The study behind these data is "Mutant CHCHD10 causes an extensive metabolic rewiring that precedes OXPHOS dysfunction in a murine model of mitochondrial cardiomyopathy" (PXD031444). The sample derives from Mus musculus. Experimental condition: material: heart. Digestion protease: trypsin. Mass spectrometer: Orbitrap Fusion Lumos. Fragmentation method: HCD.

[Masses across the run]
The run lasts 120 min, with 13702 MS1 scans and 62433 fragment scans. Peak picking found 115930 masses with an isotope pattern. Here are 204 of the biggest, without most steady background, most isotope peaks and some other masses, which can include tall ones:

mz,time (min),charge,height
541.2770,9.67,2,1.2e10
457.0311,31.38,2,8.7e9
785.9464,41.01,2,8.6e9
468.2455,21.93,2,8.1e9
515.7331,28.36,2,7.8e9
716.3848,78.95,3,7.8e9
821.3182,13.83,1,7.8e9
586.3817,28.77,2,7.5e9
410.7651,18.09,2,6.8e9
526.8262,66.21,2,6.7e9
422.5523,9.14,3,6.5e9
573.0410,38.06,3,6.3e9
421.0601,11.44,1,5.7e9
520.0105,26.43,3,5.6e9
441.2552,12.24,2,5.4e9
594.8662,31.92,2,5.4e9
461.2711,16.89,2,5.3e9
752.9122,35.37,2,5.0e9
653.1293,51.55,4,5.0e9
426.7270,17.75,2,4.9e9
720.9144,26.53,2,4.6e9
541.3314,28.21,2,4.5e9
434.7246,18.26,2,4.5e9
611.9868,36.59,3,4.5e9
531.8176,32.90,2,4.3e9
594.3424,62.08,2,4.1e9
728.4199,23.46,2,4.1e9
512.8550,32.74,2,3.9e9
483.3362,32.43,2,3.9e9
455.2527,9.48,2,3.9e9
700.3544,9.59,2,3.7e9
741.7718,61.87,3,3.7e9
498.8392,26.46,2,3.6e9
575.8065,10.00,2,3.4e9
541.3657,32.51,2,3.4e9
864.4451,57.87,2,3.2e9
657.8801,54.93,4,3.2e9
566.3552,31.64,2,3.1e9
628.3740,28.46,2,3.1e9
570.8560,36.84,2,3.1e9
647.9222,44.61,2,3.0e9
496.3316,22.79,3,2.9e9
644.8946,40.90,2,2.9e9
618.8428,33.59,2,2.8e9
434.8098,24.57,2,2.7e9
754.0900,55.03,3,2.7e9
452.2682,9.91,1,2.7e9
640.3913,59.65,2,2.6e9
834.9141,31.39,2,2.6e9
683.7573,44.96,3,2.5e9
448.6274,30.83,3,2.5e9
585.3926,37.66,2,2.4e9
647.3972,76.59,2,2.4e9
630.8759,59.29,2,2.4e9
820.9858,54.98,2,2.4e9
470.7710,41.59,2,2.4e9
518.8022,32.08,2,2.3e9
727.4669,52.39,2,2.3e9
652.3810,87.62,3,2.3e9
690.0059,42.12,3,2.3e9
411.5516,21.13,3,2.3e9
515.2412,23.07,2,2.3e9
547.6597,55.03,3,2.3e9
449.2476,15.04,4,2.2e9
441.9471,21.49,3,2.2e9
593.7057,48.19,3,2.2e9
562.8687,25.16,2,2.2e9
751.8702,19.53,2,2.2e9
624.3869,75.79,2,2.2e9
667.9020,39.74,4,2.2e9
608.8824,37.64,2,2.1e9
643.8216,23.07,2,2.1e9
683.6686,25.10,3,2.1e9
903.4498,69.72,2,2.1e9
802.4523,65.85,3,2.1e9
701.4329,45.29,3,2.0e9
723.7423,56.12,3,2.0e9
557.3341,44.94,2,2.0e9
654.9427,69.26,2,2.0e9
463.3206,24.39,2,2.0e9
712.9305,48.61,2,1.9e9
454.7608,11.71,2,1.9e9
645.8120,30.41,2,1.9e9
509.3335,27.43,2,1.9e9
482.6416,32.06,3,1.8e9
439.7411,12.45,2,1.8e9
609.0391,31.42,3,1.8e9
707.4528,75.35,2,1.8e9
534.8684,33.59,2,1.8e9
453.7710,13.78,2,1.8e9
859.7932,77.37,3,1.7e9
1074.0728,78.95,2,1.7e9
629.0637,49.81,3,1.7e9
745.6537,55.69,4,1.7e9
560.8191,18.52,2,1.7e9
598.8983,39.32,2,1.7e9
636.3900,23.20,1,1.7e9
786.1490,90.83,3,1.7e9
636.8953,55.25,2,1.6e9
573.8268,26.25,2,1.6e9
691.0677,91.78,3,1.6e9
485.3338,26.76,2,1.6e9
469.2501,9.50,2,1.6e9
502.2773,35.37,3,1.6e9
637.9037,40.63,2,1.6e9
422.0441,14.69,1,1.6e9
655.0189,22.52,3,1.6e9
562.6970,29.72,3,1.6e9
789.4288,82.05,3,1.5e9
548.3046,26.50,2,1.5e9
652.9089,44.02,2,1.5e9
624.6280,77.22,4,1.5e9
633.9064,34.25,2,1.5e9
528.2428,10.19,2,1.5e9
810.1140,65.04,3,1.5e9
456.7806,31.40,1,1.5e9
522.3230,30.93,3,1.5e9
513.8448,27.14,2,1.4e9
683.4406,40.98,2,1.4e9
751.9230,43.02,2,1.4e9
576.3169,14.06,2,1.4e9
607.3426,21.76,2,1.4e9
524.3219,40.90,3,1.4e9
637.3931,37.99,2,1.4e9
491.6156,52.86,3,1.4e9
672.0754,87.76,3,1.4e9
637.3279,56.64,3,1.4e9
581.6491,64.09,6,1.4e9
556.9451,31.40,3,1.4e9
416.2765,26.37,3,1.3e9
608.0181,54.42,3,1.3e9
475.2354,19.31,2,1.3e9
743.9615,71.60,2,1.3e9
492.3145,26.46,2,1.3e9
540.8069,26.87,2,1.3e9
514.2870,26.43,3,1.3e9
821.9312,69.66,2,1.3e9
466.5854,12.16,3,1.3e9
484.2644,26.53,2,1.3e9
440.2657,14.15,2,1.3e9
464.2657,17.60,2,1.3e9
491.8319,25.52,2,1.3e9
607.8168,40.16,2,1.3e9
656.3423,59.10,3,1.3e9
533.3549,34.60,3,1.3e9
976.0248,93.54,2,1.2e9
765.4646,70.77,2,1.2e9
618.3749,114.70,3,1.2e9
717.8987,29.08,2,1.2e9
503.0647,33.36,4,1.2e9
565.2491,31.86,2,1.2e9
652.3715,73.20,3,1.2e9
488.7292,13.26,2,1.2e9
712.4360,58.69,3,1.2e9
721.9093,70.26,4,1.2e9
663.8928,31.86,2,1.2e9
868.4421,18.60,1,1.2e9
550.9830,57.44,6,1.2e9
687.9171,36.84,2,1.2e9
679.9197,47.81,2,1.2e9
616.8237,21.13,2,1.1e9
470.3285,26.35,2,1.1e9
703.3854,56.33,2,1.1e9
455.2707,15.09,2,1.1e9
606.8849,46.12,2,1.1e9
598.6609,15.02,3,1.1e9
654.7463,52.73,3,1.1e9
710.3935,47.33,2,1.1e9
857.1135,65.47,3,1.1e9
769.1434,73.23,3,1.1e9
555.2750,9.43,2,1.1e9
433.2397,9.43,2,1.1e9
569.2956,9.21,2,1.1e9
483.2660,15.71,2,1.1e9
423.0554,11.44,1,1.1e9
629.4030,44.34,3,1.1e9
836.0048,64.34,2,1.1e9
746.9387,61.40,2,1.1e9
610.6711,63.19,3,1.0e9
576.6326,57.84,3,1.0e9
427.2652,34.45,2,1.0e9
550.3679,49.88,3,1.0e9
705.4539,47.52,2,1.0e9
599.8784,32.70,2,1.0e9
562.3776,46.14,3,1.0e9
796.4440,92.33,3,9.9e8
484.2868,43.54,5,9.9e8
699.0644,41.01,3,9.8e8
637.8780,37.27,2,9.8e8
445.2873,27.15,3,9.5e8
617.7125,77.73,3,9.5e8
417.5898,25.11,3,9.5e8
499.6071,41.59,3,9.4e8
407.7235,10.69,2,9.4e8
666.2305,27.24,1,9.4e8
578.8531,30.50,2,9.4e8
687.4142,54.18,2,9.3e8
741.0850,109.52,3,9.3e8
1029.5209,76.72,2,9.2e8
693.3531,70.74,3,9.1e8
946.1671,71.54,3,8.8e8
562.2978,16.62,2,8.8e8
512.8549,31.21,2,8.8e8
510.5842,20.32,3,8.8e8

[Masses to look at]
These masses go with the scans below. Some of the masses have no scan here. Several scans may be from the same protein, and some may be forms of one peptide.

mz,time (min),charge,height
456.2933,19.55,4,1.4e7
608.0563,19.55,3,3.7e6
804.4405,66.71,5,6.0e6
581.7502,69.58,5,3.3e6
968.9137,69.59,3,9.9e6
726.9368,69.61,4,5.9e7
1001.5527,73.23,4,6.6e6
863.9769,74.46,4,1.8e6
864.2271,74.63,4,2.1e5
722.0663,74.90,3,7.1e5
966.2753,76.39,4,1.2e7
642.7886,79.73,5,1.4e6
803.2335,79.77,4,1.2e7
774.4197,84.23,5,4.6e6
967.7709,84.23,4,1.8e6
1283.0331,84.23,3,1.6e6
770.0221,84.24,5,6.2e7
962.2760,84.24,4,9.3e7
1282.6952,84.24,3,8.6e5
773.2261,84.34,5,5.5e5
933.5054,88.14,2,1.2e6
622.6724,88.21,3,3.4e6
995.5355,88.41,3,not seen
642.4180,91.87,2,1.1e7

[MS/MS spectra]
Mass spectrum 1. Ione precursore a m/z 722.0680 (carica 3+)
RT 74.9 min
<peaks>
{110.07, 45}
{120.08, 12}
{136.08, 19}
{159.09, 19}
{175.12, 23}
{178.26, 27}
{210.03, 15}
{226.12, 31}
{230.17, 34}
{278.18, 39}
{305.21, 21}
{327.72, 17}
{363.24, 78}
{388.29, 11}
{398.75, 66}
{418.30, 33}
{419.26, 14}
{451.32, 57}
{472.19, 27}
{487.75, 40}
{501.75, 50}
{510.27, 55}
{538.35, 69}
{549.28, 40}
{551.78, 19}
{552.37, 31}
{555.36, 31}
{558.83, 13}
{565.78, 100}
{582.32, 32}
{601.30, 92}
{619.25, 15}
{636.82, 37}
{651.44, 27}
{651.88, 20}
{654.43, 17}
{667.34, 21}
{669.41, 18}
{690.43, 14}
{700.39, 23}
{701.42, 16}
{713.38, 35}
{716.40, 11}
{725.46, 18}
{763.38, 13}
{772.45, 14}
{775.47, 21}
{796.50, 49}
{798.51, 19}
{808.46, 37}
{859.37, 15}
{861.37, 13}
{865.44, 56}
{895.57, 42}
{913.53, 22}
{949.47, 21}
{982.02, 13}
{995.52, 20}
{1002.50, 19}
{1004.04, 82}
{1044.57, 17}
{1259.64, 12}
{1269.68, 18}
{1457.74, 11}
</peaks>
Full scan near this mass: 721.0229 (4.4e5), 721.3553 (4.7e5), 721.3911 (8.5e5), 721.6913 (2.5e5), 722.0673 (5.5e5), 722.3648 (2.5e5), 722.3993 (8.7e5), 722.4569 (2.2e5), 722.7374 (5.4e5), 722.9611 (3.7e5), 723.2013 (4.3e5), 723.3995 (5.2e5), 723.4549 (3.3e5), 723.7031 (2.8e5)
Possible identities:
#1 [+304.2071]-FRVPTPNVSVVDLTC[+57.0215]R: strong
From: Glyceraldehyde-3-phosphate dehydrogenase (Gapdh, P16858) (or a close relative)
Fragment ions: Imm-F = 120.08 | y1 = 175.12 | whole tag = 305.21 | y4 = 549.28 | b7 2+ = 558.83 | b9 2+ = 651.88 | b3-NH3 = 690.43 | b10 2+ = 701.42 | p-NH3 3+ = 716.40 | y6 = 763.38 | b12 2+ = 808.46 | y8 = 949.47 | y11 = 1259.64 | y13 = 1457.74

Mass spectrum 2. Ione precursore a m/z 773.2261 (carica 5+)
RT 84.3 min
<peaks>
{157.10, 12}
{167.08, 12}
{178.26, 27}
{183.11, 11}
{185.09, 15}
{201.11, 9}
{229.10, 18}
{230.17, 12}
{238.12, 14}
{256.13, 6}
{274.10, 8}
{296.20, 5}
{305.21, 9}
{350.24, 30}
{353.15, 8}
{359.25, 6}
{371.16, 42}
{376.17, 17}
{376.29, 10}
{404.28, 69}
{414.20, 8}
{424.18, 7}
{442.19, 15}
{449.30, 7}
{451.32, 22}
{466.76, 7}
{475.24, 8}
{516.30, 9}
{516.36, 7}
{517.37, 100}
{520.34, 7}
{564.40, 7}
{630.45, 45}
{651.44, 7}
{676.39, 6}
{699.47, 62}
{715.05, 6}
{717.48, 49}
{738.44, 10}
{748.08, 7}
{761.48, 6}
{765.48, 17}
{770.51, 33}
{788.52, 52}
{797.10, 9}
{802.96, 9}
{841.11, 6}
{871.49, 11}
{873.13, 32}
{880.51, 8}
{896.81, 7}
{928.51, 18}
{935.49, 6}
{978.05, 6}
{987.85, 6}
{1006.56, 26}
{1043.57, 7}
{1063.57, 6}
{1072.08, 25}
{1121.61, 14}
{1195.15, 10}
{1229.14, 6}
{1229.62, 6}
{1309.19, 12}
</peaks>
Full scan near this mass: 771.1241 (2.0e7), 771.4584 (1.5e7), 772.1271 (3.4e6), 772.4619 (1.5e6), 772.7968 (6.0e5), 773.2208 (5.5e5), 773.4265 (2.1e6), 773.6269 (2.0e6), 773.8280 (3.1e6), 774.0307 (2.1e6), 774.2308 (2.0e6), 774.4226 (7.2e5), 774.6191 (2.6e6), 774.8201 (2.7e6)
Possible identities:
#1 [+304.2071]-VIISAPSADAPM[+15.9949]FVMGVNHEK[+304.2071]YDNSLK[+304.2071]: strong
From: Glyceraldehyde-3-phosphate dehydrogenase (Gapdh, P16858)
Fragment ions: internal GV = 157.10 | internal PS-H2O = 167.08 | internal PS = 185.09 | internal SAP-H2O = 238.12 | internal SAP = 256.13 | internal SAD = 274.10 | whole tag = 305.21 | internal PSAD = 371.16 | a1 = 376.29 | b1 = 404.28 | internal PSADA = 442.19 | y1 = 451.32 | b2 = 517.37 | y2 = 564.40 | b3 = 630.45 | y3 = 651.44 | b4-H2O = 699.47 | y13 3+ = 715.05 | b4 = 717.48 | y7 2+ = 738.44 | y14 3+ = 748.08 | y4 = 765.48 | b5-H2O = 770.51 | b5 = 788.52 | y15 3+ = 797.10 | y8 2+ = 802.96 | y9 2+ = 871.49 | y5 = 880.51 | y10 2+ = 928.51 | y11 2+ = 978.05 | y12 2+ = 1006.56 | y6 = 1043.57 | y13-NH3 2+ = 1063.57 | y13 2+ = 1072.08 | y14 2+ = 1121.61 | y15 2+ = 1195.15

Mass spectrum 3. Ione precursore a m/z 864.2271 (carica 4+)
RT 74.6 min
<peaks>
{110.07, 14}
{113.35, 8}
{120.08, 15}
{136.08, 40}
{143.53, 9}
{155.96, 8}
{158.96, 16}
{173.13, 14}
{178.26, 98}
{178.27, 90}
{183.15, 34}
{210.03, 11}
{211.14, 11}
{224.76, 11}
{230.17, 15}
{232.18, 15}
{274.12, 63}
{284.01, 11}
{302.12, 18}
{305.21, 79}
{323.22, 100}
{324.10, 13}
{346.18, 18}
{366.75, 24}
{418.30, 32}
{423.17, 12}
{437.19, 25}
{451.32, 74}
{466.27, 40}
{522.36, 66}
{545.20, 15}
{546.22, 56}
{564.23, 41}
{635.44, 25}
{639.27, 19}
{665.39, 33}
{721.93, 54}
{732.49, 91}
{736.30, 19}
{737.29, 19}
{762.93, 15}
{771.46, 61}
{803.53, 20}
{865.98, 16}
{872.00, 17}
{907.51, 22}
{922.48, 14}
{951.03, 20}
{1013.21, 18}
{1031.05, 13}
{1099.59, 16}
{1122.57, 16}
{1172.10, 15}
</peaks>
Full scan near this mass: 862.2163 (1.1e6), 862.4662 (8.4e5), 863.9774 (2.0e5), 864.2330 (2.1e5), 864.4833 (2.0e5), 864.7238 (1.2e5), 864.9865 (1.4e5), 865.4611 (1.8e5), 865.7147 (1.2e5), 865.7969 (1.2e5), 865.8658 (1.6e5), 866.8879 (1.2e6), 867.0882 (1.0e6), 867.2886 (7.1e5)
Possible identities:
#1 [+304.2071]-YDNSLK[+304.2071]IVSNASC[+57.0215]TTNC[+57.0215]LAPLAK[+304.2071] isolated at M+1: strong
From: Glyceraldehyde-3-phosphate dehydrogenase (Gapdh, P16858)
Fragment ions: Imm-Y = 136.08 | whole tag = 305.21 | y4 2+ = 366.75 | y1 = 451.32 | y2 = 522.36 | y3 = 635.44 | b6 2+ = 665.39 | b7 2+ = 721.93 | y4 = 732.49 | b8 2+ = 771.46 | y5 = 803.53 | b10 2+ = 872.00 | b11 2+ = 907.51 | b12 2+ = 951.03 | b13 2+ = 1031.05

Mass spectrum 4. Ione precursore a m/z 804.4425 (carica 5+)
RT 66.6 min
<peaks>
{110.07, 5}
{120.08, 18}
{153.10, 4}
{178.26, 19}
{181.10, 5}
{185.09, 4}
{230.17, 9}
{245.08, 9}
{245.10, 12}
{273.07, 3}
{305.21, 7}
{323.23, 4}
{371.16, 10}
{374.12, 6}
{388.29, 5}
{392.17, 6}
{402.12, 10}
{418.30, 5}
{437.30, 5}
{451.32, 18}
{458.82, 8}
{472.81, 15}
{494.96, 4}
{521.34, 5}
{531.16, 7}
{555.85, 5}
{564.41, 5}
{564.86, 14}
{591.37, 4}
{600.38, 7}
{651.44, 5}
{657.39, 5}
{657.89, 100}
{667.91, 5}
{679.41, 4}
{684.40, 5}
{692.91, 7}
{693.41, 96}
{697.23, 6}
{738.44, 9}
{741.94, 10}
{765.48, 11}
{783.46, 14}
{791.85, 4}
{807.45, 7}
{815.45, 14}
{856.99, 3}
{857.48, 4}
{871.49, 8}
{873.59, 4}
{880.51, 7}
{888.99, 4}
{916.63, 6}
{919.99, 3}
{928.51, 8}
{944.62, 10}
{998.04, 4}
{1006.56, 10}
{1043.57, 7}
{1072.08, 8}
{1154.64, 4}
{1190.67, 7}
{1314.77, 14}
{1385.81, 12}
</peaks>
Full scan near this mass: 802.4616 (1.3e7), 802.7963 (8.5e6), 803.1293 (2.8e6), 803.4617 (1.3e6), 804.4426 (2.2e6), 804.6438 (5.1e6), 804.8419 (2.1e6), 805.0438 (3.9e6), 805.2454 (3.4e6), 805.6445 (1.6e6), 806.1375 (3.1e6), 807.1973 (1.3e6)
Against scan 2, this peptide measures about 156.08 Da heavier. Recurring here: that scan's y4, y5, y6, y7 2+, y9 2+, y10 2+, y12 2+ and y13 2+. Shifted by that mass: that scan's b5 to 944.62 (b6 here).
Possible identities:
#1 [+304.2071]-RVIISAPSADAPM[+15.9949]FVMGVNHEK[+304.2071]YDNSLK[+304.2071]: very strong
From: Glyceraldehyde-3-phosphate dehydrogenase (Gapdh, P16858)
Fragment ions: Imm-H = 110.07 | Imm-F = 120.08 | internal PS = 185.09 | internal PM[+15.9949] = 245.10 | whole tag = 305.21 | internal PSAD = 371.16 | internal PM[+15.9949]F = 392.17 | b5 2+ = 437.30 | y1 = 451.32 | b6 2+ = 472.81 | b7 2+ = 521.34 | b8-H2O 2+ = 555.85 | y2 = 564.41 | b8 2+ = 564.86 | b9-H2O 2+ = 591.37 | b9 2+ = 600.38 | y3 = 651.44 | b10 2+ = 657.89 | b11-H2O 2+ = 684.40 | b11 2+ = 693.41 | y7 2+ = 738.44 | b12 2+ = 741.94 | y4 = 765.48 | b13 2+ = 815.45 | y9 2+ = 871.49 | b5 = 873.59 | y5 = 880.51 | b14 2+ = 888.99 | a6 = 916.63 | y10-NH3 2+ = 919.99 | y10 2+ = 928.51 | b6 = 944.62 | y12-NH3 2+ = 998.04 | y12 2+ = 1006.56 | y6 = 1043.57 | y13 2+ = 1072.08 | b10 = 1314.77 | b11 = 1385.81

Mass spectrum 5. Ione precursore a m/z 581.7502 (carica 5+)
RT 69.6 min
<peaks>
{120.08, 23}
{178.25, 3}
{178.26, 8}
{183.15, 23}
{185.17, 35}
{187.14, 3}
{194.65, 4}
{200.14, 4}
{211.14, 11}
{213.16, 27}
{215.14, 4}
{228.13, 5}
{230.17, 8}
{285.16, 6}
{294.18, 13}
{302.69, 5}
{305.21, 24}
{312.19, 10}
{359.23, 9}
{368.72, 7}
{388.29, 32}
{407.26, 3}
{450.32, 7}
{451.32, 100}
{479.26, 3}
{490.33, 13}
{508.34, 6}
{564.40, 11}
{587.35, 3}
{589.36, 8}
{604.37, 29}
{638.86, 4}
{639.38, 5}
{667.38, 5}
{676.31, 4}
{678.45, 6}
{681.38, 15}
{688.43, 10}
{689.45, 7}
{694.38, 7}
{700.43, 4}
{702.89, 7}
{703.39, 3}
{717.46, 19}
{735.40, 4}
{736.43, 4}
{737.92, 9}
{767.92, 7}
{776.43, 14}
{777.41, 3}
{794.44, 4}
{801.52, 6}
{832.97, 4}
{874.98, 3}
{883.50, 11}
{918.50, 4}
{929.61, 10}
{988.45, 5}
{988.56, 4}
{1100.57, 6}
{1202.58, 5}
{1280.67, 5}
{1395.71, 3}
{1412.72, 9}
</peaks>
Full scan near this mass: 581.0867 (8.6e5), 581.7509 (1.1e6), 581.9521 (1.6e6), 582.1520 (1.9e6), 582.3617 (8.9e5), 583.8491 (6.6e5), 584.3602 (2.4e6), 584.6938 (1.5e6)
Possible identities:
#1 LVINGK[+304.2071]PITIFQERDPTNIK[+304.2071]: very strong
From: Glyceraldehyde-3-phosphate dehydrogenase (Gapdh, P16858)
Fragment ions: Imm-F = 120.08 | internal PI-CO = 183.15 | a2 = 185.17 | internal IT-CO = 187.14 | internal IN-CO = 200.14 | internal PI = 211.14 | b2 = 213.16 | internal IT = 215.14 | internal IN = 228.13 | internal ING = 285.16 | internal PIT-H2O = 294.18 | whole tag = 305.21 | internal PIT = 312.19 | y1 = 451.32 | internal GK[+304.2071] = 490.33 | y2 = 564.40 | internal NGK[+304.2071] = 604.37 | y8 2+ = 638.86 | y3 = 678.45 | y9-NH3 2+ = 694.38 | y9 2+ = 702.89 | internal INGK[+304.2071] = 717.46 | y10-NH3 2+ = 767.92 | y10 2+ = 776.43 | y11 2+ = 832.97 | y12-NH3 2+ = 874.98 | y12 2+ = 883.50 | b6 = 929.61 | y14 2+ = 988.56

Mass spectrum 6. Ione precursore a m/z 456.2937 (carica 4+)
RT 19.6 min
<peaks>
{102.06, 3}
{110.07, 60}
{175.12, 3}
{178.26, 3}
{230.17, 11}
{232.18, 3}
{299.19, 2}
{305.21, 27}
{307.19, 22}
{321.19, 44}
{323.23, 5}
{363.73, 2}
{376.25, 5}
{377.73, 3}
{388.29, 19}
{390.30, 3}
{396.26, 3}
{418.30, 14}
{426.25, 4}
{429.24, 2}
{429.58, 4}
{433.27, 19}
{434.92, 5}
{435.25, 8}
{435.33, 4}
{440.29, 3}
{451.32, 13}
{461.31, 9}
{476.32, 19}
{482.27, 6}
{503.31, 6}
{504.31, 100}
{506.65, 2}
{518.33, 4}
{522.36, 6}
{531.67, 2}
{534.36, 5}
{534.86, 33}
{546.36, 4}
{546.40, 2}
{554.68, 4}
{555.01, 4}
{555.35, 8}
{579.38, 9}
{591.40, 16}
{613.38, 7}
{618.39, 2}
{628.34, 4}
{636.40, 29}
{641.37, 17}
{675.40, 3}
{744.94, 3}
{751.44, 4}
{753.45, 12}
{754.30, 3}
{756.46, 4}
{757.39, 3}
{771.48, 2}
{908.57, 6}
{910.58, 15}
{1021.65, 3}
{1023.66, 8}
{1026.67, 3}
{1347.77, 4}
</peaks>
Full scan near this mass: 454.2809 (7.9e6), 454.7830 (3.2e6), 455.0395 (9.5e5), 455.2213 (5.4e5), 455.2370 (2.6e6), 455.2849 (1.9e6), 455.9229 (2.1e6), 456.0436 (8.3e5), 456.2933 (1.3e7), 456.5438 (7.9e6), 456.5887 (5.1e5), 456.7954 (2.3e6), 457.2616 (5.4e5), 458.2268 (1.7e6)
Possible identities:
#1 [+304.2071]-AGAHLK[+304.2071]GGAK[+304.2071]: very strong
From: Glyceraldehyde-3-phosphate dehydrogenase (Gapdh, P16858)
Fragment ions: Imm-H = 110.07 | whole tag = 305.21 | b4 2+ = 321.19 | b1 = 376.25 | b5 2+ = 377.73 | b6 3+ = 396.26 | b2 = 433.27 | y7 3+ = 440.29 | y1 = 451.32 | a3 = 476.32 | b3 = 504.31 | y2 = 522.36 | y5 2+ = 534.86 | y3 = 579.38 | y6 2+ = 591.40 | a4 = 613.38 | y4-H2O = 618.39 | y4 = 636.40 | b4 = 641.37

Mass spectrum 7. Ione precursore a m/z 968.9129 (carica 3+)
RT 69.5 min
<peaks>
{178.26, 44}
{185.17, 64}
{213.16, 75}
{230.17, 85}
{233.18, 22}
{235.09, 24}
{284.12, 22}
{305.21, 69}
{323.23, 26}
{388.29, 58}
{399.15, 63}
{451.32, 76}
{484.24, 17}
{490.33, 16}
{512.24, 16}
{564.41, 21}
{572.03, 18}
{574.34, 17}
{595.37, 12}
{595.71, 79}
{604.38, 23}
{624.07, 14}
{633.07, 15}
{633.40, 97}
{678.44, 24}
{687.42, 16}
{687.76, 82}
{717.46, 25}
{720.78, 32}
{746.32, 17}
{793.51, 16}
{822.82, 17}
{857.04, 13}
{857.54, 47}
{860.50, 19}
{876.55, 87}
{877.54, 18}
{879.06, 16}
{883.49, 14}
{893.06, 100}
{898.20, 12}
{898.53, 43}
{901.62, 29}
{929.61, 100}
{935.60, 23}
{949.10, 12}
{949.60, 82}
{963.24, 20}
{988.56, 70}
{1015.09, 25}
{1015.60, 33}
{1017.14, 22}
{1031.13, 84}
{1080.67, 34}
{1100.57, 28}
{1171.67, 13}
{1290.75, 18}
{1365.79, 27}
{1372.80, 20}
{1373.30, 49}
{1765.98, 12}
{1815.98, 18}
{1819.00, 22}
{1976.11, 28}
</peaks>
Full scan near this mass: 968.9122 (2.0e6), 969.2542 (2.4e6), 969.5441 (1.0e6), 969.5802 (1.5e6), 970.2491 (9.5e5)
Same neutral mass as scan 5, in a different charge state and at about the same time. The peaks in common include scan 5's b2, b6, y1, y2, y12 2+ and y14 2+.
Possible identities:
#1 LVINGK[+304.2071]PITIFQERDPTNIK[+304.2071]: strong
From: Glyceraldehyde-3-phosphate dehydrogenase (Gapdh, P16858)
Fragment ions: a2 = 185.17 | b2 = 213.16 | whole tag = 305.21 | y1 = 451.32 | y2 = 564.41 | y7 2+ = 574.34 | internal NGK[+304.2071] = 604.38 | internal INGK[+304.2071] = 717.46 | y17 3+ = 860.50 | y5 = 876.55 | y12 2+ = 883.49 | y18 3+ = 898.20 | a6 = 901.62 | b6 = 929.61 | p-NH3 3+ = 963.24 | y14 2+ = 988.56 | b15 2+ = 1015.09 | b15 2+ isotope = 1015.60 | y12 = 1765.98 | y14 = 1976.11

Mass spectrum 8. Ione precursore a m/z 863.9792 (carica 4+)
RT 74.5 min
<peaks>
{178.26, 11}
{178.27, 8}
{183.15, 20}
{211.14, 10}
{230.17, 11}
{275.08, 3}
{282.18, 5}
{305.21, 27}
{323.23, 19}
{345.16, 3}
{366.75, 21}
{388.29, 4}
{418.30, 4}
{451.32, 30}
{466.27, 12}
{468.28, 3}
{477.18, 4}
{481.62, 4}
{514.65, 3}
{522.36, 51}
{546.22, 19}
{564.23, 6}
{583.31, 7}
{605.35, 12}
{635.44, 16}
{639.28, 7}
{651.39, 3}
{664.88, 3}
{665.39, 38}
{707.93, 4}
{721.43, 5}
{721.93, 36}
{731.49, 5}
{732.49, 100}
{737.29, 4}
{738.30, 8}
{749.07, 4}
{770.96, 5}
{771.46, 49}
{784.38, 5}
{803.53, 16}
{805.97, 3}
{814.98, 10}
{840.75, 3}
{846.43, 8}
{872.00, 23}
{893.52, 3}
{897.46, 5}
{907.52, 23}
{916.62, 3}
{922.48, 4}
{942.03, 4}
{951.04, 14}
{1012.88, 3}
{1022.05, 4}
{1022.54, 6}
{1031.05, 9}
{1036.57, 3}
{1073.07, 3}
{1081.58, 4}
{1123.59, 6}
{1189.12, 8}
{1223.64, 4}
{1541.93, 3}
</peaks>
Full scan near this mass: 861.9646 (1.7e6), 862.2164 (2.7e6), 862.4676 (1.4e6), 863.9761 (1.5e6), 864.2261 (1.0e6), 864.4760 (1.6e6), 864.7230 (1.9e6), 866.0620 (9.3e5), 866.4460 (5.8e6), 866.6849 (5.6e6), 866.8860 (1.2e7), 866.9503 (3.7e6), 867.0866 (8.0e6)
Possible identities:
#1 [+304.2071]-YDNSLK[+304.2071]IVSNASC[+57.0215]TTNC[+57.0215]LAPLAK[+304.2071]: very strong
From: Glyceraldehyde-3-phosphate dehydrogenase (Gapdh, P16858)
Fragment ions: internal PL-CO = 183.15 | internal PL = 211.14 | internal NC[+57.0215] = 275.08 | internal LAP = 282.18 | whole tag = 305.21 | internal C[+57.0215]LA = 345.16 | y4 2+ = 366.75 | y1 = 451.32 | b1 = 468.28 | internal C[+57.0215]TTN = 477.18 | y2 = 522.36 | b2 = 583.31 | y3 = 635.44 | b6 2+ = 665.39 | b7 2+ = 721.93 | y4 = 732.49 | b8 2+ = 771.46 | b4 = 784.38 | y5 = 803.53 | b9-H2O 2+ = 805.97 | b9 2+ = 814.98 | b10 2+ = 872.00 | b5 = 897.46 | b11 2+ = 907.52 | y6 = 916.62 | b12-H2O 2+ = 942.03 | b12 2+ = 951.04 | b13-H2O 2+ = 1022.05 | b13-NH3 2+ = 1022.54 | b13 2+ = 1031.05 | b14-NH3 2+ = 1073.07 | b14 2+ = 1081.58 | b15-NH3 2+ = 1123.59 | b16 2+ = 1189.12 | b8 = 1541.93

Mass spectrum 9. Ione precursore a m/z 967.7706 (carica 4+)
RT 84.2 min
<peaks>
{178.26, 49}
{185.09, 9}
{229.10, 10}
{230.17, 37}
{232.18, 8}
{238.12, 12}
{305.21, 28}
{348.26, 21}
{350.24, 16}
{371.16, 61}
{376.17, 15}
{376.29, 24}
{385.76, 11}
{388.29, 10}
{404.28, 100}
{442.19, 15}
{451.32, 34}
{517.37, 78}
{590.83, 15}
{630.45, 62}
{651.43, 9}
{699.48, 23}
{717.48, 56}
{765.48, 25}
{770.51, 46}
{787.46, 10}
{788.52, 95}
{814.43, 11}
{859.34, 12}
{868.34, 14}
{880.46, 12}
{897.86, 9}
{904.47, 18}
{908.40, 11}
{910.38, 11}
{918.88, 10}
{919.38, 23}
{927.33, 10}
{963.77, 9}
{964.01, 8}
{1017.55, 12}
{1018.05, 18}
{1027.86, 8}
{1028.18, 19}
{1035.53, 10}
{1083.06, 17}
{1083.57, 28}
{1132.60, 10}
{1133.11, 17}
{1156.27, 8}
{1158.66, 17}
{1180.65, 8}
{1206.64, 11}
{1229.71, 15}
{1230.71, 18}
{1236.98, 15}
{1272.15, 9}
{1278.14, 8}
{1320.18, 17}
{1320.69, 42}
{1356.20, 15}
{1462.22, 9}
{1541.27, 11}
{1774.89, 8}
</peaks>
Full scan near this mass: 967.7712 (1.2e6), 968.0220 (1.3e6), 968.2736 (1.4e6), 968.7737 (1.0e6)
Relative to scan 2, the neutral mass is about 5.96 Da heavier. Shared peaks include scan 2's b1, b2, b3, b4, b5, y1, y3 and y4.
Possible identities:
#1 [+304.2071]-VIISAPSADAPMFVMGVNHEK[+304.2071]YDNSLK[+304.2071] plus a sodium ion in place of a proton (+21.982 Da), site not determined: strong
From: Glyceraldehyde-3-phosphate dehydrogenase (Gapdh, P16858)
Fragment ions: internal PS = 185.09 | internal PM = 229.10 | whole tag = 305.21 | internal PSAD = 371.16 | internal PMF = 376.17 | a1 = 376.29 | b1 = 404.28 | internal PSADA = 442.19 | y1 = 451.32 | b2 = 517.37 | b3 = 630.45 | y3 = 651.43 | b4-H2O = 699.48 | b4 = 717.48 | y4 = 765.48 | b5-H2O = 770.51 | b5 = 788.52 | y17 3+ = 880.46 | y12 2+ = 1017.55 | y12 2+ isotope = 1018.05 | y13 2+ = 1083.06 | y13 2+ isotope = 1083.57 | y14 2+ = 1132.60 | y14 2+ isotope = 1133.11 | b9 = 1158.66 | b10 = 1229.71 | b10 isotope = 1230.71 | y17 2+ = 1320.18 | y17 2+ isotope = 1320.69

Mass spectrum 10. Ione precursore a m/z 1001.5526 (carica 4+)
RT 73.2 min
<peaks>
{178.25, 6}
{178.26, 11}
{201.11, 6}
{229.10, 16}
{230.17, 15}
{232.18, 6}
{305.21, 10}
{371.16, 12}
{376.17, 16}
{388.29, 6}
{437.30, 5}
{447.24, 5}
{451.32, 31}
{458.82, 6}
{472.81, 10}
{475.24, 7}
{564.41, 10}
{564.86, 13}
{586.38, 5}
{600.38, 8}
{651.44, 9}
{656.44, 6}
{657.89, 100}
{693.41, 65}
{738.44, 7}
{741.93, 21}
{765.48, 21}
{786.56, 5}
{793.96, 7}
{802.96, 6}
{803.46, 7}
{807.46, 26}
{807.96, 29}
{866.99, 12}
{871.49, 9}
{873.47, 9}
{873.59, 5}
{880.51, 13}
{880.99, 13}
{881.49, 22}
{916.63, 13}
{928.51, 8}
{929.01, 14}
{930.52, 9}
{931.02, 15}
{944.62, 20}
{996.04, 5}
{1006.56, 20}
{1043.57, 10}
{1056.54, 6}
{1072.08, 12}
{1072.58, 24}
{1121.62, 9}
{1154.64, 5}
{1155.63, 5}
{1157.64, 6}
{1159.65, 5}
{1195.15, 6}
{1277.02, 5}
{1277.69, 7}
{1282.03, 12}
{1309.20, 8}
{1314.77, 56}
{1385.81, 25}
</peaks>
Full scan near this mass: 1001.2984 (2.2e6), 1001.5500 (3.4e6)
Possible identities:
#1 [+304.2071]-RVIISAPSADAPMFVMGVNHEK[+304.2071]YDNSLK[+304.2071] isolated at M+1: very strong
From: Glyceraldehyde-3-phosphate dehydrogenase (Gapdh, P16858)
Fragment ions: internal PM-CO = 201.11 | internal PM = 229.10 | whole tag = 305.21 | internal PSAD = 371.16 | internal PMF = 376.17 | b5 2+ = 437.30 | y1 = 451.32 | b6 2+ = 472.81 | internal PMFV = 475.24 | y2 = 564.41 | b8 2+ = 564.86 | b9 2+ = 600.38 | y3 = 651.44 | b3-NH3 = 656.44 | b10 2+ = 657.89 | b11 2+ = 693.41 | y7 2+ = 738.44 | b12 2+ = 741.93 | y4 = 765.48 | b4 = 786.56 | y8-H2O 2+ = 793.96 | y8 2+ = 802.96 | y8 2+ isotope = 803.46 | b13 2+ = 807.46 | b13 2+ isotope = 807.96 | y9 2+ = 871.49 | b5 = 873.59 | y5 = 880.51 | b14 2+ = 880.99 | b14 2+ isotope = 881.49 | a6 = 916.63 | y10 2+ = 928.51 | y10 2+ isotope = 929.01 | b15 2+ = 930.52 | b15 2+ isotope = 931.02 | b6 = 944.62 | b16 2+ = 996.04 | y12 2+ = 1006.56 | y6 = 1043.57 | y13 2+ = 1072.08 | y13 2+ isotope = 1072.58 | y14 2+ = 1121.62 | y15 2+ = 1195.15 | y17 2+ = 1309.20 | b10 = 1314.77 | b11 = 1385.81

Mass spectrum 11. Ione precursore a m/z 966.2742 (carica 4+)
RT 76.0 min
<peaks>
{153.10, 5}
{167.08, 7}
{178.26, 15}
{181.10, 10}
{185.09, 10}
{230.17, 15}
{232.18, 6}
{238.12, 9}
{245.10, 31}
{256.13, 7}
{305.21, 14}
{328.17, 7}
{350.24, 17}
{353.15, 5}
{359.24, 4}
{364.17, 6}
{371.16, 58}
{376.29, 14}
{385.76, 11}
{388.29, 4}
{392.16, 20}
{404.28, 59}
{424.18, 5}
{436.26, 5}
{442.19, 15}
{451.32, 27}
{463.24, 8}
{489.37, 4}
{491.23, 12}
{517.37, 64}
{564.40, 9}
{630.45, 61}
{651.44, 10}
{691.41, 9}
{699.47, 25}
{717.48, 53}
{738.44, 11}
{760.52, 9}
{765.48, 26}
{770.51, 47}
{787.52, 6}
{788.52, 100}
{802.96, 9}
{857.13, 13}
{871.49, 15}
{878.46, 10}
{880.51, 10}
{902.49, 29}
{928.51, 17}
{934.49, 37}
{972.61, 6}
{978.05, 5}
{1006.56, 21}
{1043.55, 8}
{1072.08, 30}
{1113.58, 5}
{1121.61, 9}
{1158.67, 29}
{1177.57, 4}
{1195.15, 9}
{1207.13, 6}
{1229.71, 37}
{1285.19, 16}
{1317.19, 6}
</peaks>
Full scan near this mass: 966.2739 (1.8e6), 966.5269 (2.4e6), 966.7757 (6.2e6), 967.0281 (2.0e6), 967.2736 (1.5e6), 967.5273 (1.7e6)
The same neutral mass as scan 2, at another charge, but 8 min earlier. Recurring here: that scan's y8 2+, y9 2+, y10 2+, y11 2+, y12 2+, y13 2+, y14 2+ and y15 2+.
Possible identities:
#1 [+304.2071]-VIISAPSADAPM[+15.9949]FVMGVNHEK[+304.2071]YDNSLK[+304.2071]: very strong
From: Glyceraldehyde-3-phosphate dehydrogenase (Gapdh, P16858)
Fragment ions: internal PS-H2O = 167.08 | internal PS = 185.09 | internal SAP-H2O = 238.12 | internal PM[+15.9949] = 245.10 | internal SAP = 256.13 | whole tag = 305.21 | internal PSAD = 371.16 | a1 = 376.29 | internal PM[+15.9949]F = 392.16 | b1 = 404.28 | internal PSADA = 442.19 | y1 = 451.32 | a2 = 489.37 | internal PM[+15.9949]FV = 491.23 | b2 = 517.37 | y2 = 564.40 | b3 = 630.45 | y3 = 651.44 | b4-H2O = 699.47 | b4 = 717.48 | y7 2+ = 738.44 | a5 = 760.52 | y4 = 765.48 | b5-H2O = 770.51 | b5 = 788.52 | y8 2+ = 802.96 | y9 2+ = 871.49 | y17 3+ = 878.46 | y5 = 880.51 | y10 2+ = 928.51 | b7 = 972.61 | y11 2+ = 978.05 | y12 2+ = 1006.56 | y13 2+ = 1072.08 | y14 2+ = 1121.61 | b9 = 1158.67 | y15 2+ = 1195.15 | b10 = 1229.71 | y17-CH4SO 2+ = 1285.19 | y17 2+ = 1317.19

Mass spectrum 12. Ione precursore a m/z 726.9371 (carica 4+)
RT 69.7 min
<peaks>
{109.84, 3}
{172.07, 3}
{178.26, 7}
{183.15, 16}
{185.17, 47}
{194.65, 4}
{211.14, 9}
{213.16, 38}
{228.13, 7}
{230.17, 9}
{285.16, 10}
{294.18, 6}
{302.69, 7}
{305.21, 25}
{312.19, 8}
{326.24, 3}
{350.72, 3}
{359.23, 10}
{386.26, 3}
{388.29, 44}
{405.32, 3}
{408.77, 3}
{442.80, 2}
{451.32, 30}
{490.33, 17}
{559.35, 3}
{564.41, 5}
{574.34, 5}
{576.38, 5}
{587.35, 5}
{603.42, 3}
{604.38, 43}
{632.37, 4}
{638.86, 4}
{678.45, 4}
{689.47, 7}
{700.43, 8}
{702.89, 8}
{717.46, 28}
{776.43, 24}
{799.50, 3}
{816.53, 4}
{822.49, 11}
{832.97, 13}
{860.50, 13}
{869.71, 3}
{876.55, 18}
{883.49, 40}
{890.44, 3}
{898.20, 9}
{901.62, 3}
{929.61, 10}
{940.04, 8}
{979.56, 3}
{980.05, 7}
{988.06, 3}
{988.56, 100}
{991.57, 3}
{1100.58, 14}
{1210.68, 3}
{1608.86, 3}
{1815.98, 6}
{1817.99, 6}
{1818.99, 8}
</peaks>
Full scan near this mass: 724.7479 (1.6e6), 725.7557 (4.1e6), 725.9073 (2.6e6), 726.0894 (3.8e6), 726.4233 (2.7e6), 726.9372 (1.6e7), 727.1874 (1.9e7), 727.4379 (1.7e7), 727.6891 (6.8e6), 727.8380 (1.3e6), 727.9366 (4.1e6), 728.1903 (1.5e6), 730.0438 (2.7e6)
Same neutral mass as scan 7, at another charge and at about the same time. The peaks in common include scan 7's y1, y2, y5, y7 2+, y12 2+, y14 2+, y17 3+ and y18 3+.
Possible identities:
#1 LVINGK[+304.2071]PITIFQERDPTNIK[+304.2071]: very strong
From: Glyceraldehyde-3-phosphate dehydrogenase (Gapdh, P16858)
Fragment ions: internal NG = 172.07 | internal PI-CO = 183.15 | a2 = 185.17 | internal PI = 211.14 | b2 = 213.16 | internal IN = 228.13 | internal ING = 285.16 | internal PIT-H2O = 294.18 | whole tag = 305.21 | internal PIT = 312.19 | b3 = 326.24 | y1 = 451.32 | internal GK[+304.2071] = 490.33 | y2 = 564.41 | y7 2+ = 574.34 | internal NGK[+304.2071] = 604.38 | y8 2+ = 638.86 | y3 = 678.45 | y9 2+ = 702.89 | internal INGK[+304.2071] = 717.46 | y10 2+ = 776.43 | y16 3+ = 822.49 | y11 2+ = 832.97 | y17 3+ = 860.50 | y5 = 876.55 | y12 2+ = 883.49 | y18 3+ = 898.20 | a6 = 901.62 | b6 = 929.61 | y13 2+ = 940.04 | y14-H2O 2+ = 979.56 | y14-NH3 2+ = 980.05 | y14 2+ = 988.56 | y6 = 991.57

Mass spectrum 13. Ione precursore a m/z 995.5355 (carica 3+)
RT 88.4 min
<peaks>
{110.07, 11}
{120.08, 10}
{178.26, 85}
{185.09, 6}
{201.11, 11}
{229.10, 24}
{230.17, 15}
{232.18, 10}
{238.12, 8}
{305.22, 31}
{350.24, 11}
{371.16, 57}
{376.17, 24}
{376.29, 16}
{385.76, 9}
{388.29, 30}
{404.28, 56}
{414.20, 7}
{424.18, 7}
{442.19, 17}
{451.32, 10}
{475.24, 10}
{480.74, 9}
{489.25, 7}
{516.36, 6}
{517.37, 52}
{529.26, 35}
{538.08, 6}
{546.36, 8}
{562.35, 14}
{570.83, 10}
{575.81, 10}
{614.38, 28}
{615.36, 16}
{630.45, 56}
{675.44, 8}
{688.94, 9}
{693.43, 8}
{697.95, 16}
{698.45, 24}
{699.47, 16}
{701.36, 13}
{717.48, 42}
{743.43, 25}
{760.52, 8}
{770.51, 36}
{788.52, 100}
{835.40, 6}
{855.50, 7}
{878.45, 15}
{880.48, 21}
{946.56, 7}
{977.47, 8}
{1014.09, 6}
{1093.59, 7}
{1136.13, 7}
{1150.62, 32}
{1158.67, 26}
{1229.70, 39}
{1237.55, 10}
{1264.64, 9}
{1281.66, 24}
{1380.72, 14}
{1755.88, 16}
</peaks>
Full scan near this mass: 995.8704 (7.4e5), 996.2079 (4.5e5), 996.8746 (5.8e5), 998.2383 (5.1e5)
Compared with scan 11, the neutral mass is about 877.48 Da lighter. Recurring here: scan 11's b1, b2, b3, b4, b5, b9 and b10. Shifted by that mass, divided by the ion's charge: scan 11's y17 2+ to 878.45 (y12 2+ here).
Possible identities:
#1 [+304.2071]-VIISAPSADAPMFVMGVNHEK[+304.2071]Y: very strong
From: Glyceraldehyde-3-phosphate dehydrogenase (Gapdh, P16858)
Fragment ions: Imm-H = 110.07 | Imm-F = 120.08 | internal PS = 185.09 | internal PM-CO = 201.11 | internal PM = 229.10 | whole tag = 305.22 | internal PSAD = 371.16 | internal PMF = 376.17 | a1 = 376.29 | b1 = 404.28 | internal PSADA = 442.19 | internal PMFV = 475.24 | y5-NH3 2+ = 489.25 | b2 = 517.37 | internal EK[+304.2071] = 562.35 | y7 2+ = 575.81 | y2 = 614.38 | b3 = 630.45 | b4-H2O = 699.47 | b4 = 717.48 | y3 = 743.43 | a5 = 760.52 | b5-H2O = 770.51 | b5 = 788.52 | y12 2+ = 878.45 | y4 = 880.48 | y6 = 1093.59 | y7 = 1150.62 | b9 = 1158.67 | b10 = 1229.70 | y8-NH3 = 1264.64 | y8 = 1281.66 | y9 = 1380.72 | y12 = 1755.88

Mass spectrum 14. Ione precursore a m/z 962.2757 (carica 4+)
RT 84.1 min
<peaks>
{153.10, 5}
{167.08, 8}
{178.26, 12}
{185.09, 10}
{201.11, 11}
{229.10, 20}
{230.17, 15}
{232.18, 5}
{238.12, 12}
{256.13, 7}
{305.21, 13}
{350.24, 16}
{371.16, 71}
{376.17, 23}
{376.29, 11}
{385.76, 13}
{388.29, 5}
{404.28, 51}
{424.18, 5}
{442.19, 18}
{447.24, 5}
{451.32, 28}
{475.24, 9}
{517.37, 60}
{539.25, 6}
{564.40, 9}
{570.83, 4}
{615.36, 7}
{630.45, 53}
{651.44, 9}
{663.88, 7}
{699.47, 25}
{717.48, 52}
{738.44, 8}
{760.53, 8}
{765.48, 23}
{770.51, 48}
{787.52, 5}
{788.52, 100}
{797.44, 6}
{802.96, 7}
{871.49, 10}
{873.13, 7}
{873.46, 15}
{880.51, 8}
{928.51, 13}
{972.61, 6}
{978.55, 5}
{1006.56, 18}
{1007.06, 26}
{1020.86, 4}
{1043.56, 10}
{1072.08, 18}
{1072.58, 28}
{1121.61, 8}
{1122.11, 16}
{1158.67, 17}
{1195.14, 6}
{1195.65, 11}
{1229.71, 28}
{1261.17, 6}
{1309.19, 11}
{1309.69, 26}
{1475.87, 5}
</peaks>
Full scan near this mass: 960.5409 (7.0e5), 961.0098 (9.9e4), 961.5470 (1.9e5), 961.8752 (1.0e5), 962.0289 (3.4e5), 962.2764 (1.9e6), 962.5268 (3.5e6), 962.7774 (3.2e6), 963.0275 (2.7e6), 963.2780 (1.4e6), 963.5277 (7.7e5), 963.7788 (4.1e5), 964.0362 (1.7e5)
Compared with scan 11, this peptide measures about 15.99 Da lighter. Recurring here: scan 11's y7 2+, y8 2+, y9 2+, y10 2+, y12 2+, y13 2+, y14 2+ and y15 2+. Shifted by that mass, divided by the ion's charge: scan 11's y17 2+ to 1309.19, y17 3+ to 873.13.
Possible identities:
#1 [+304.2071]-VIISAPSADAPMFVMGVNHEK[+304.2071]YDNSLK[+304.2071]: very strong
From: Glyceraldehyde-3-phosphate dehydrogenase (Gapdh, P16858)
Fragment ions: internal PS-H2O = 167.08 | internal PS = 185.09 | internal PM-CO = 201.11 | internal PM = 229.10 | internal SAP-H2O = 238.12 | internal SAP = 256.13 | whole tag = 305.21 | internal PSAD = 371.16 | internal PMF = 376.17 | a1 = 376.29 | b1 = 404.28 | internal PSADA = 442.19 | y1 = 451.32 | internal PMFV = 475.24 | b2 = 517.37 | internal PSADAP = 539.25 | y2 = 564.40 | b3 = 630.45 | y3 = 651.44 | b4-H2O = 699.47 | b4 = 717.48 | y7 2+ = 738.44 | a5 = 760.53 | y4 = 765.48 | b5-H2O = 770.51 | b5 = 788.52 | y8 2+ = 802.96 | y9 2+ = 871.49 | y17 3+ = 873.13 | y17 3+ isotope = 873.46 | y5 = 880.51 | y10 2+ = 928.51 | b7 = 972.61 | y12 2+ = 1006.56 | y12 2+ isotope = 1007.06 | y13 2+ = 1072.08 | y13 2+ isotope = 1072.58 | y14 2+ = 1121.61 | y14 2+ isotope = 1122.11 | b9 = 1158.67 | y15 2+ = 1195.14 | y15 2+ isotope = 1195.65 | b10 = 1229.71 | y17 2+ = 1309.19 | y17 2+ isotope = 1309.69 | y7 = 1475.87

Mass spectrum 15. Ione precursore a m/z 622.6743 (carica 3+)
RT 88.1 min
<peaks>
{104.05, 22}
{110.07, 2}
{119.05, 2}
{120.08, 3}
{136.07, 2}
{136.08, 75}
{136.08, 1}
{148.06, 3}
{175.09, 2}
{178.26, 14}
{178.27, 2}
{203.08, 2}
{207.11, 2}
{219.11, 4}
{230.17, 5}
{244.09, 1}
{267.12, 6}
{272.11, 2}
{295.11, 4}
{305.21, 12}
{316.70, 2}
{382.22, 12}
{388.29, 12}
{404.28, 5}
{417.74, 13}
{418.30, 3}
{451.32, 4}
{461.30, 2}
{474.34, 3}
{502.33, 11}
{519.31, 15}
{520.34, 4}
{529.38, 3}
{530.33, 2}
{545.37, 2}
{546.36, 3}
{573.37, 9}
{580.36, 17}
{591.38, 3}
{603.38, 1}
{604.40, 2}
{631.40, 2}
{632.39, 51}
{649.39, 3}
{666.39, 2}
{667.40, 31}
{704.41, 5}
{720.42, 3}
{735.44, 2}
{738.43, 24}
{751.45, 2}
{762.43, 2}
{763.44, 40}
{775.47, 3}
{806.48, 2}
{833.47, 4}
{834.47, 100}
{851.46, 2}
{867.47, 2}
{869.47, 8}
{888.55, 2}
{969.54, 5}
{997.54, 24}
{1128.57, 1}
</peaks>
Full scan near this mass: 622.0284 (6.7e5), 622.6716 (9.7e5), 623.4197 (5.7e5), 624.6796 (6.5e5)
Possible identities:
#1 [+304.2071]-VDLMAYMASK[+304.2071]E: very strong
From: Glyceraldehyde-3-phosphate dehydrogenase (Gapdh, P16858)
Fragment ions: Imm-M = 104.05 | Imm-Y = 136.08 | y1 = 148.06 | internal MA-CO = 175.09 | internal MA = 203.08 | internal YM-CO = 267.12 | internal YM = 295.11 | whole tag = 305.21 | b1 = 404.28 | internal SK[+304.2071]-H2O = 502.33 | b2 = 519.31 | internal SK[+304.2071] = 520.34 | internal ASK[+304.2071]-H2O = 573.37 | y2 = 580.36 | internal ASK[+304.2071] = 591.38 | a3 = 604.40 | b3 = 632.39 | y3-H2O = 649.39 | y3 = 667.40 | y4-H2O = 720.42 | a4 = 735.44 | y4 = 738.43 | b4 = 763.44 | a5 = 806.48 | b5 = 834.47 | y5-H2O = 851.46 | y5 = 869.47 | a6 = 969.54 | b6 = 997.54 | b7 = 1128.57

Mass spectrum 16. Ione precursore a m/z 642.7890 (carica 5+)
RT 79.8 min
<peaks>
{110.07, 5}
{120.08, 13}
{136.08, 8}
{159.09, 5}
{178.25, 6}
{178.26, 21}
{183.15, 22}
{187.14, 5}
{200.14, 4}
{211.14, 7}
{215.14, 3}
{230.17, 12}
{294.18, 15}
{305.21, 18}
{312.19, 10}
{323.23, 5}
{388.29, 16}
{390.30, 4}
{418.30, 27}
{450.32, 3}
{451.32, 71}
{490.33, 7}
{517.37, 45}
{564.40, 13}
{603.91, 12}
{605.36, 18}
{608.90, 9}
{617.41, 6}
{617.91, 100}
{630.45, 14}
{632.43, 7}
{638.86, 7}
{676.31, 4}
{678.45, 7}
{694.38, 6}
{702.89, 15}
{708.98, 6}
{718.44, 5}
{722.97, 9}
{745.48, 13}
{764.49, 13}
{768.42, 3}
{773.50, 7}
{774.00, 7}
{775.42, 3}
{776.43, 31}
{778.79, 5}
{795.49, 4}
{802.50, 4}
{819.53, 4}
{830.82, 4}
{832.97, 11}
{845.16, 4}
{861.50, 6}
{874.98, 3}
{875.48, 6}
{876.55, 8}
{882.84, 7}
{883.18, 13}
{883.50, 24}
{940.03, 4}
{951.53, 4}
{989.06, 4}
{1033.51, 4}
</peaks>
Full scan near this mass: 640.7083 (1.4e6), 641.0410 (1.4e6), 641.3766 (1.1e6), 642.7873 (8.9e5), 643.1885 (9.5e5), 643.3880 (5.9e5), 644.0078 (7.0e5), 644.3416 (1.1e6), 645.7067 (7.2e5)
Against scan 12, the neutral mass is about 305.19 Da heavier. Shared peaks include that scan's y3, y5, y8 2+, y9 2+, y10 2+, y11 2+, y12 2+ and y13 2+.
Possible identities:
#1 [+304.2071]-LVIN[+0.9840]GK[+304.2071]PITIFQERDPTNIK[+304.2071]: very strong
From: Glyceraldehyde-3-phosphate dehydrogenase (Gapdh, P16858)
Fragment ions: Imm-F = 120.08 | internal PI-CO = 183.15 | internal IT-CO = 187.14 | internal PI = 211.14 | internal IT = 215.14 | internal PIT-H2O = 294.18 | whole tag = 305.21 | internal PIT = 312.19 | a1 = 390.30 | b1 = 418.30 | y1 = 451.32 | internal GK[+304.2071] = 490.33 | b2 = 517.37 | y2 = 564.40 | internal N[+0.9840]GK[+304.2071] = 605.36 | b6-H2O 2+ = 608.90 | b6 2+ = 617.91 | b3 = 630.45 | y8 2+ = 638.86 | y3 = 678.45 | y9-NH3 2+ = 694.38 | y9 2+ = 702.89 | internal IN[+0.9840]GK[+304.2071] = 718.44 | b8 2+ = 722.97 | b4 = 745.48 | b9-H2O 2+ = 764.49 | b9 2+ = 773.50 | b9 2+ isotope = 774.00 | y10 2+ = 776.43 | b15 3+ = 778.79 | b5 = 802.50 | y11 2+ = 832.97 | y12-NH3 2+ = 874.98 | y12-NH3 2+ isotope = 875.48 | y5 = 876.55 | b18 3+ = 882.84 | b18 3+ isotope = 883.18 | y12 2+ = 883.50 | y13 2+ = 940.03

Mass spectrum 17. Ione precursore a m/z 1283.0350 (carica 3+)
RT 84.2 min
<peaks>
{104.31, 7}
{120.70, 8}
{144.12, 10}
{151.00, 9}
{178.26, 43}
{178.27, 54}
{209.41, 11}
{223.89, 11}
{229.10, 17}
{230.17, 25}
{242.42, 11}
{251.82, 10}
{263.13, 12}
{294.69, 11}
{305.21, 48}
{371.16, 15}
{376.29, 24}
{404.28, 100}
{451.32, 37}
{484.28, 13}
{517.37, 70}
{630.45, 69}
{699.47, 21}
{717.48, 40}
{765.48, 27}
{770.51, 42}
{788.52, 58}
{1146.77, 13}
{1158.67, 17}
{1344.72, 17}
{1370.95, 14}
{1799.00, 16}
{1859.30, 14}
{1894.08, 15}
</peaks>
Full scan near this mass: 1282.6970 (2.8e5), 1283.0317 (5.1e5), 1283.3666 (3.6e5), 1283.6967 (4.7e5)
Possible identities:
#1 [+304.2071]-VIISAPSADAPMFVMGVNHEK[+304.2071]YDNSLK[+304.2071] isolated at M+1: strong
From: Glyceraldehyde-3-phosphate dehydrogenase (Gapdh, P16858)
Fragment ions: internal PM = 229.10 | whole tag = 305.21 | internal PSAD = 371.16 | a1 = 376.29 | b1 = 404.28 | y1 = 451.32 | b2 = 517.37 | b3 = 630.45 | b4-H2O = 699.47 | b4 = 717.48 | y4 = 765.48 | b5-H2O = 770.51 | b5 = 788.52 | b9 = 1158.67 | y18 2+ = 1344.72

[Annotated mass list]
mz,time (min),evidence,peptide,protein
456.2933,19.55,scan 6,[+304.2071]-AGAHLK[+304.2071]GGAK[+304.2071],Gapdh
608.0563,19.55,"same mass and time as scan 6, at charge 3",[+304.2071]-AGAHLK[+304.2071]GGAK[+304.2071],Gapdh
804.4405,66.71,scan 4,[+304.2071]-RVIISAPSADAPM[+15.9949]FVMGVNHEK[+304.2071]YDNSLK[+304.2071],Gapdh
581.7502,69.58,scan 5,LVINGK[+304.2071]PITIFQERDPTNIK[+304.2071],Gapdh
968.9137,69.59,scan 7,LVINGK[+304.2071]PITIFQERDPTNIK[+304.2071],Gapdh
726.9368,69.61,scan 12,LVINGK[+304.2071]PITIFQERDPTNIK[+304.2071],Gapdh
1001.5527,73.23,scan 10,[+304.2071]-RVIISAPSADAPMFVMGVNHEK[+304.2071]YDNSLK[+304.2071] isolated at M+1,Gapdh
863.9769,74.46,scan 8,[+304.2071]-YDNSLK[+304.2071]IVSNASC[+57.0215]TTNC[+57.0215]LAPLAK[+304.2071],Gapdh
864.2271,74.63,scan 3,[+304.2071]-YDNSLK[+304.2071]IVSNASC[+57.0215]TTNC[+57.0215]LAPLAK[+304.2071] isolated at M+1,Gapdh
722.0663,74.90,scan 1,[+304.2071]-FRVPTPNVSVVDLTC[+57.0215]R,Gapdh (or a close relative)
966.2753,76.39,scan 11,[+304.2071]-VIISAPSADAPM[+15.9949]FVMGVNHEK[+304.2071]YDNSLK[+304.2071],Gapdh
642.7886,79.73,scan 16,[+304.2071]-LVIN[+0.9840]GK[+304.2071]PITIFQERDPTNIK[+304.2071],Gapdh
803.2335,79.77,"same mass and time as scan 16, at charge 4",[+304.2071]-LVIN[+0.9840]GK[+304.2071]PITIFQERDPTNIK[+304.2071],Gapdh
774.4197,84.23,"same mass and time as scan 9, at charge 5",[+304.2071]-VIISAPSADAPMFVMGVNHEK[+304.2071]YDNSLK[+304.2071] + a sodium ion in place of a proton (+21.982 Da) (site open),Gapdh
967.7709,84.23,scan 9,"[+304.2071]-VIISAPSADAPMFVMGVNHEK[+304.2071]YDNSLK[+304.2071], carrying a sodium ion in place of a proton (+21.982 Da) at an undetermined site",Gapdh
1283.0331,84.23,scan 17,[+304.2071]-VIISAPSADAPMFVMGVNHEK[+304.2071]YDNSLK[+304.2071] isolated at M+1,Gapdh
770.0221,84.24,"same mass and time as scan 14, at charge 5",[+304.2071]-VIISAPSADAPMFVMGVNHEK[+304.2071]YDNSLK[+304.2071],Gapdh
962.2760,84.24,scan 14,[+304.2071]-VIISAPSADAPMFVMGVNHEK[+304.2071]YDNSLK[+304.2071],Gapdh
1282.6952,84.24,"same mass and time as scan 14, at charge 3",[+304.2071]-VIISAPSADAPMFVMGVNHEK[+304.2071]YDNSLK[+304.2071],Gapdh
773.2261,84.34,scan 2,[+304.2071]-VIISAPSADAPM[+15.9949]FVMGVNHEK[+304.2071]YDNSLK[+304.2071],Gapdh
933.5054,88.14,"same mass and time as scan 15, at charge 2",[+304.2071]-VDLMAYMASK[+304.2071]E,Gapdh
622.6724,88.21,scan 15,[+304.2071]-VDLMAYMASK[+304.2071]E,Gapdh
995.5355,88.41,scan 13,[+304.2071]-VIISAPSADAPMFVMGVNHEK[+304.2071]Y,Gapdh
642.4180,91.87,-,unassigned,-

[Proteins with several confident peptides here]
- Scans 1, 2, 3, 4, 5, 6, 7, 8, 9, 10, 11, 12, 13, 14, 15, 16 and 17: 8 peptides of Glyceraldehyde-3-phosphate dehydrogenase (Gapdh, P16858). These scans cover residues 65-84, 106-160, 231-246 and 323-333 of its 333 residues. 1 of the peptides could also come from a close relative.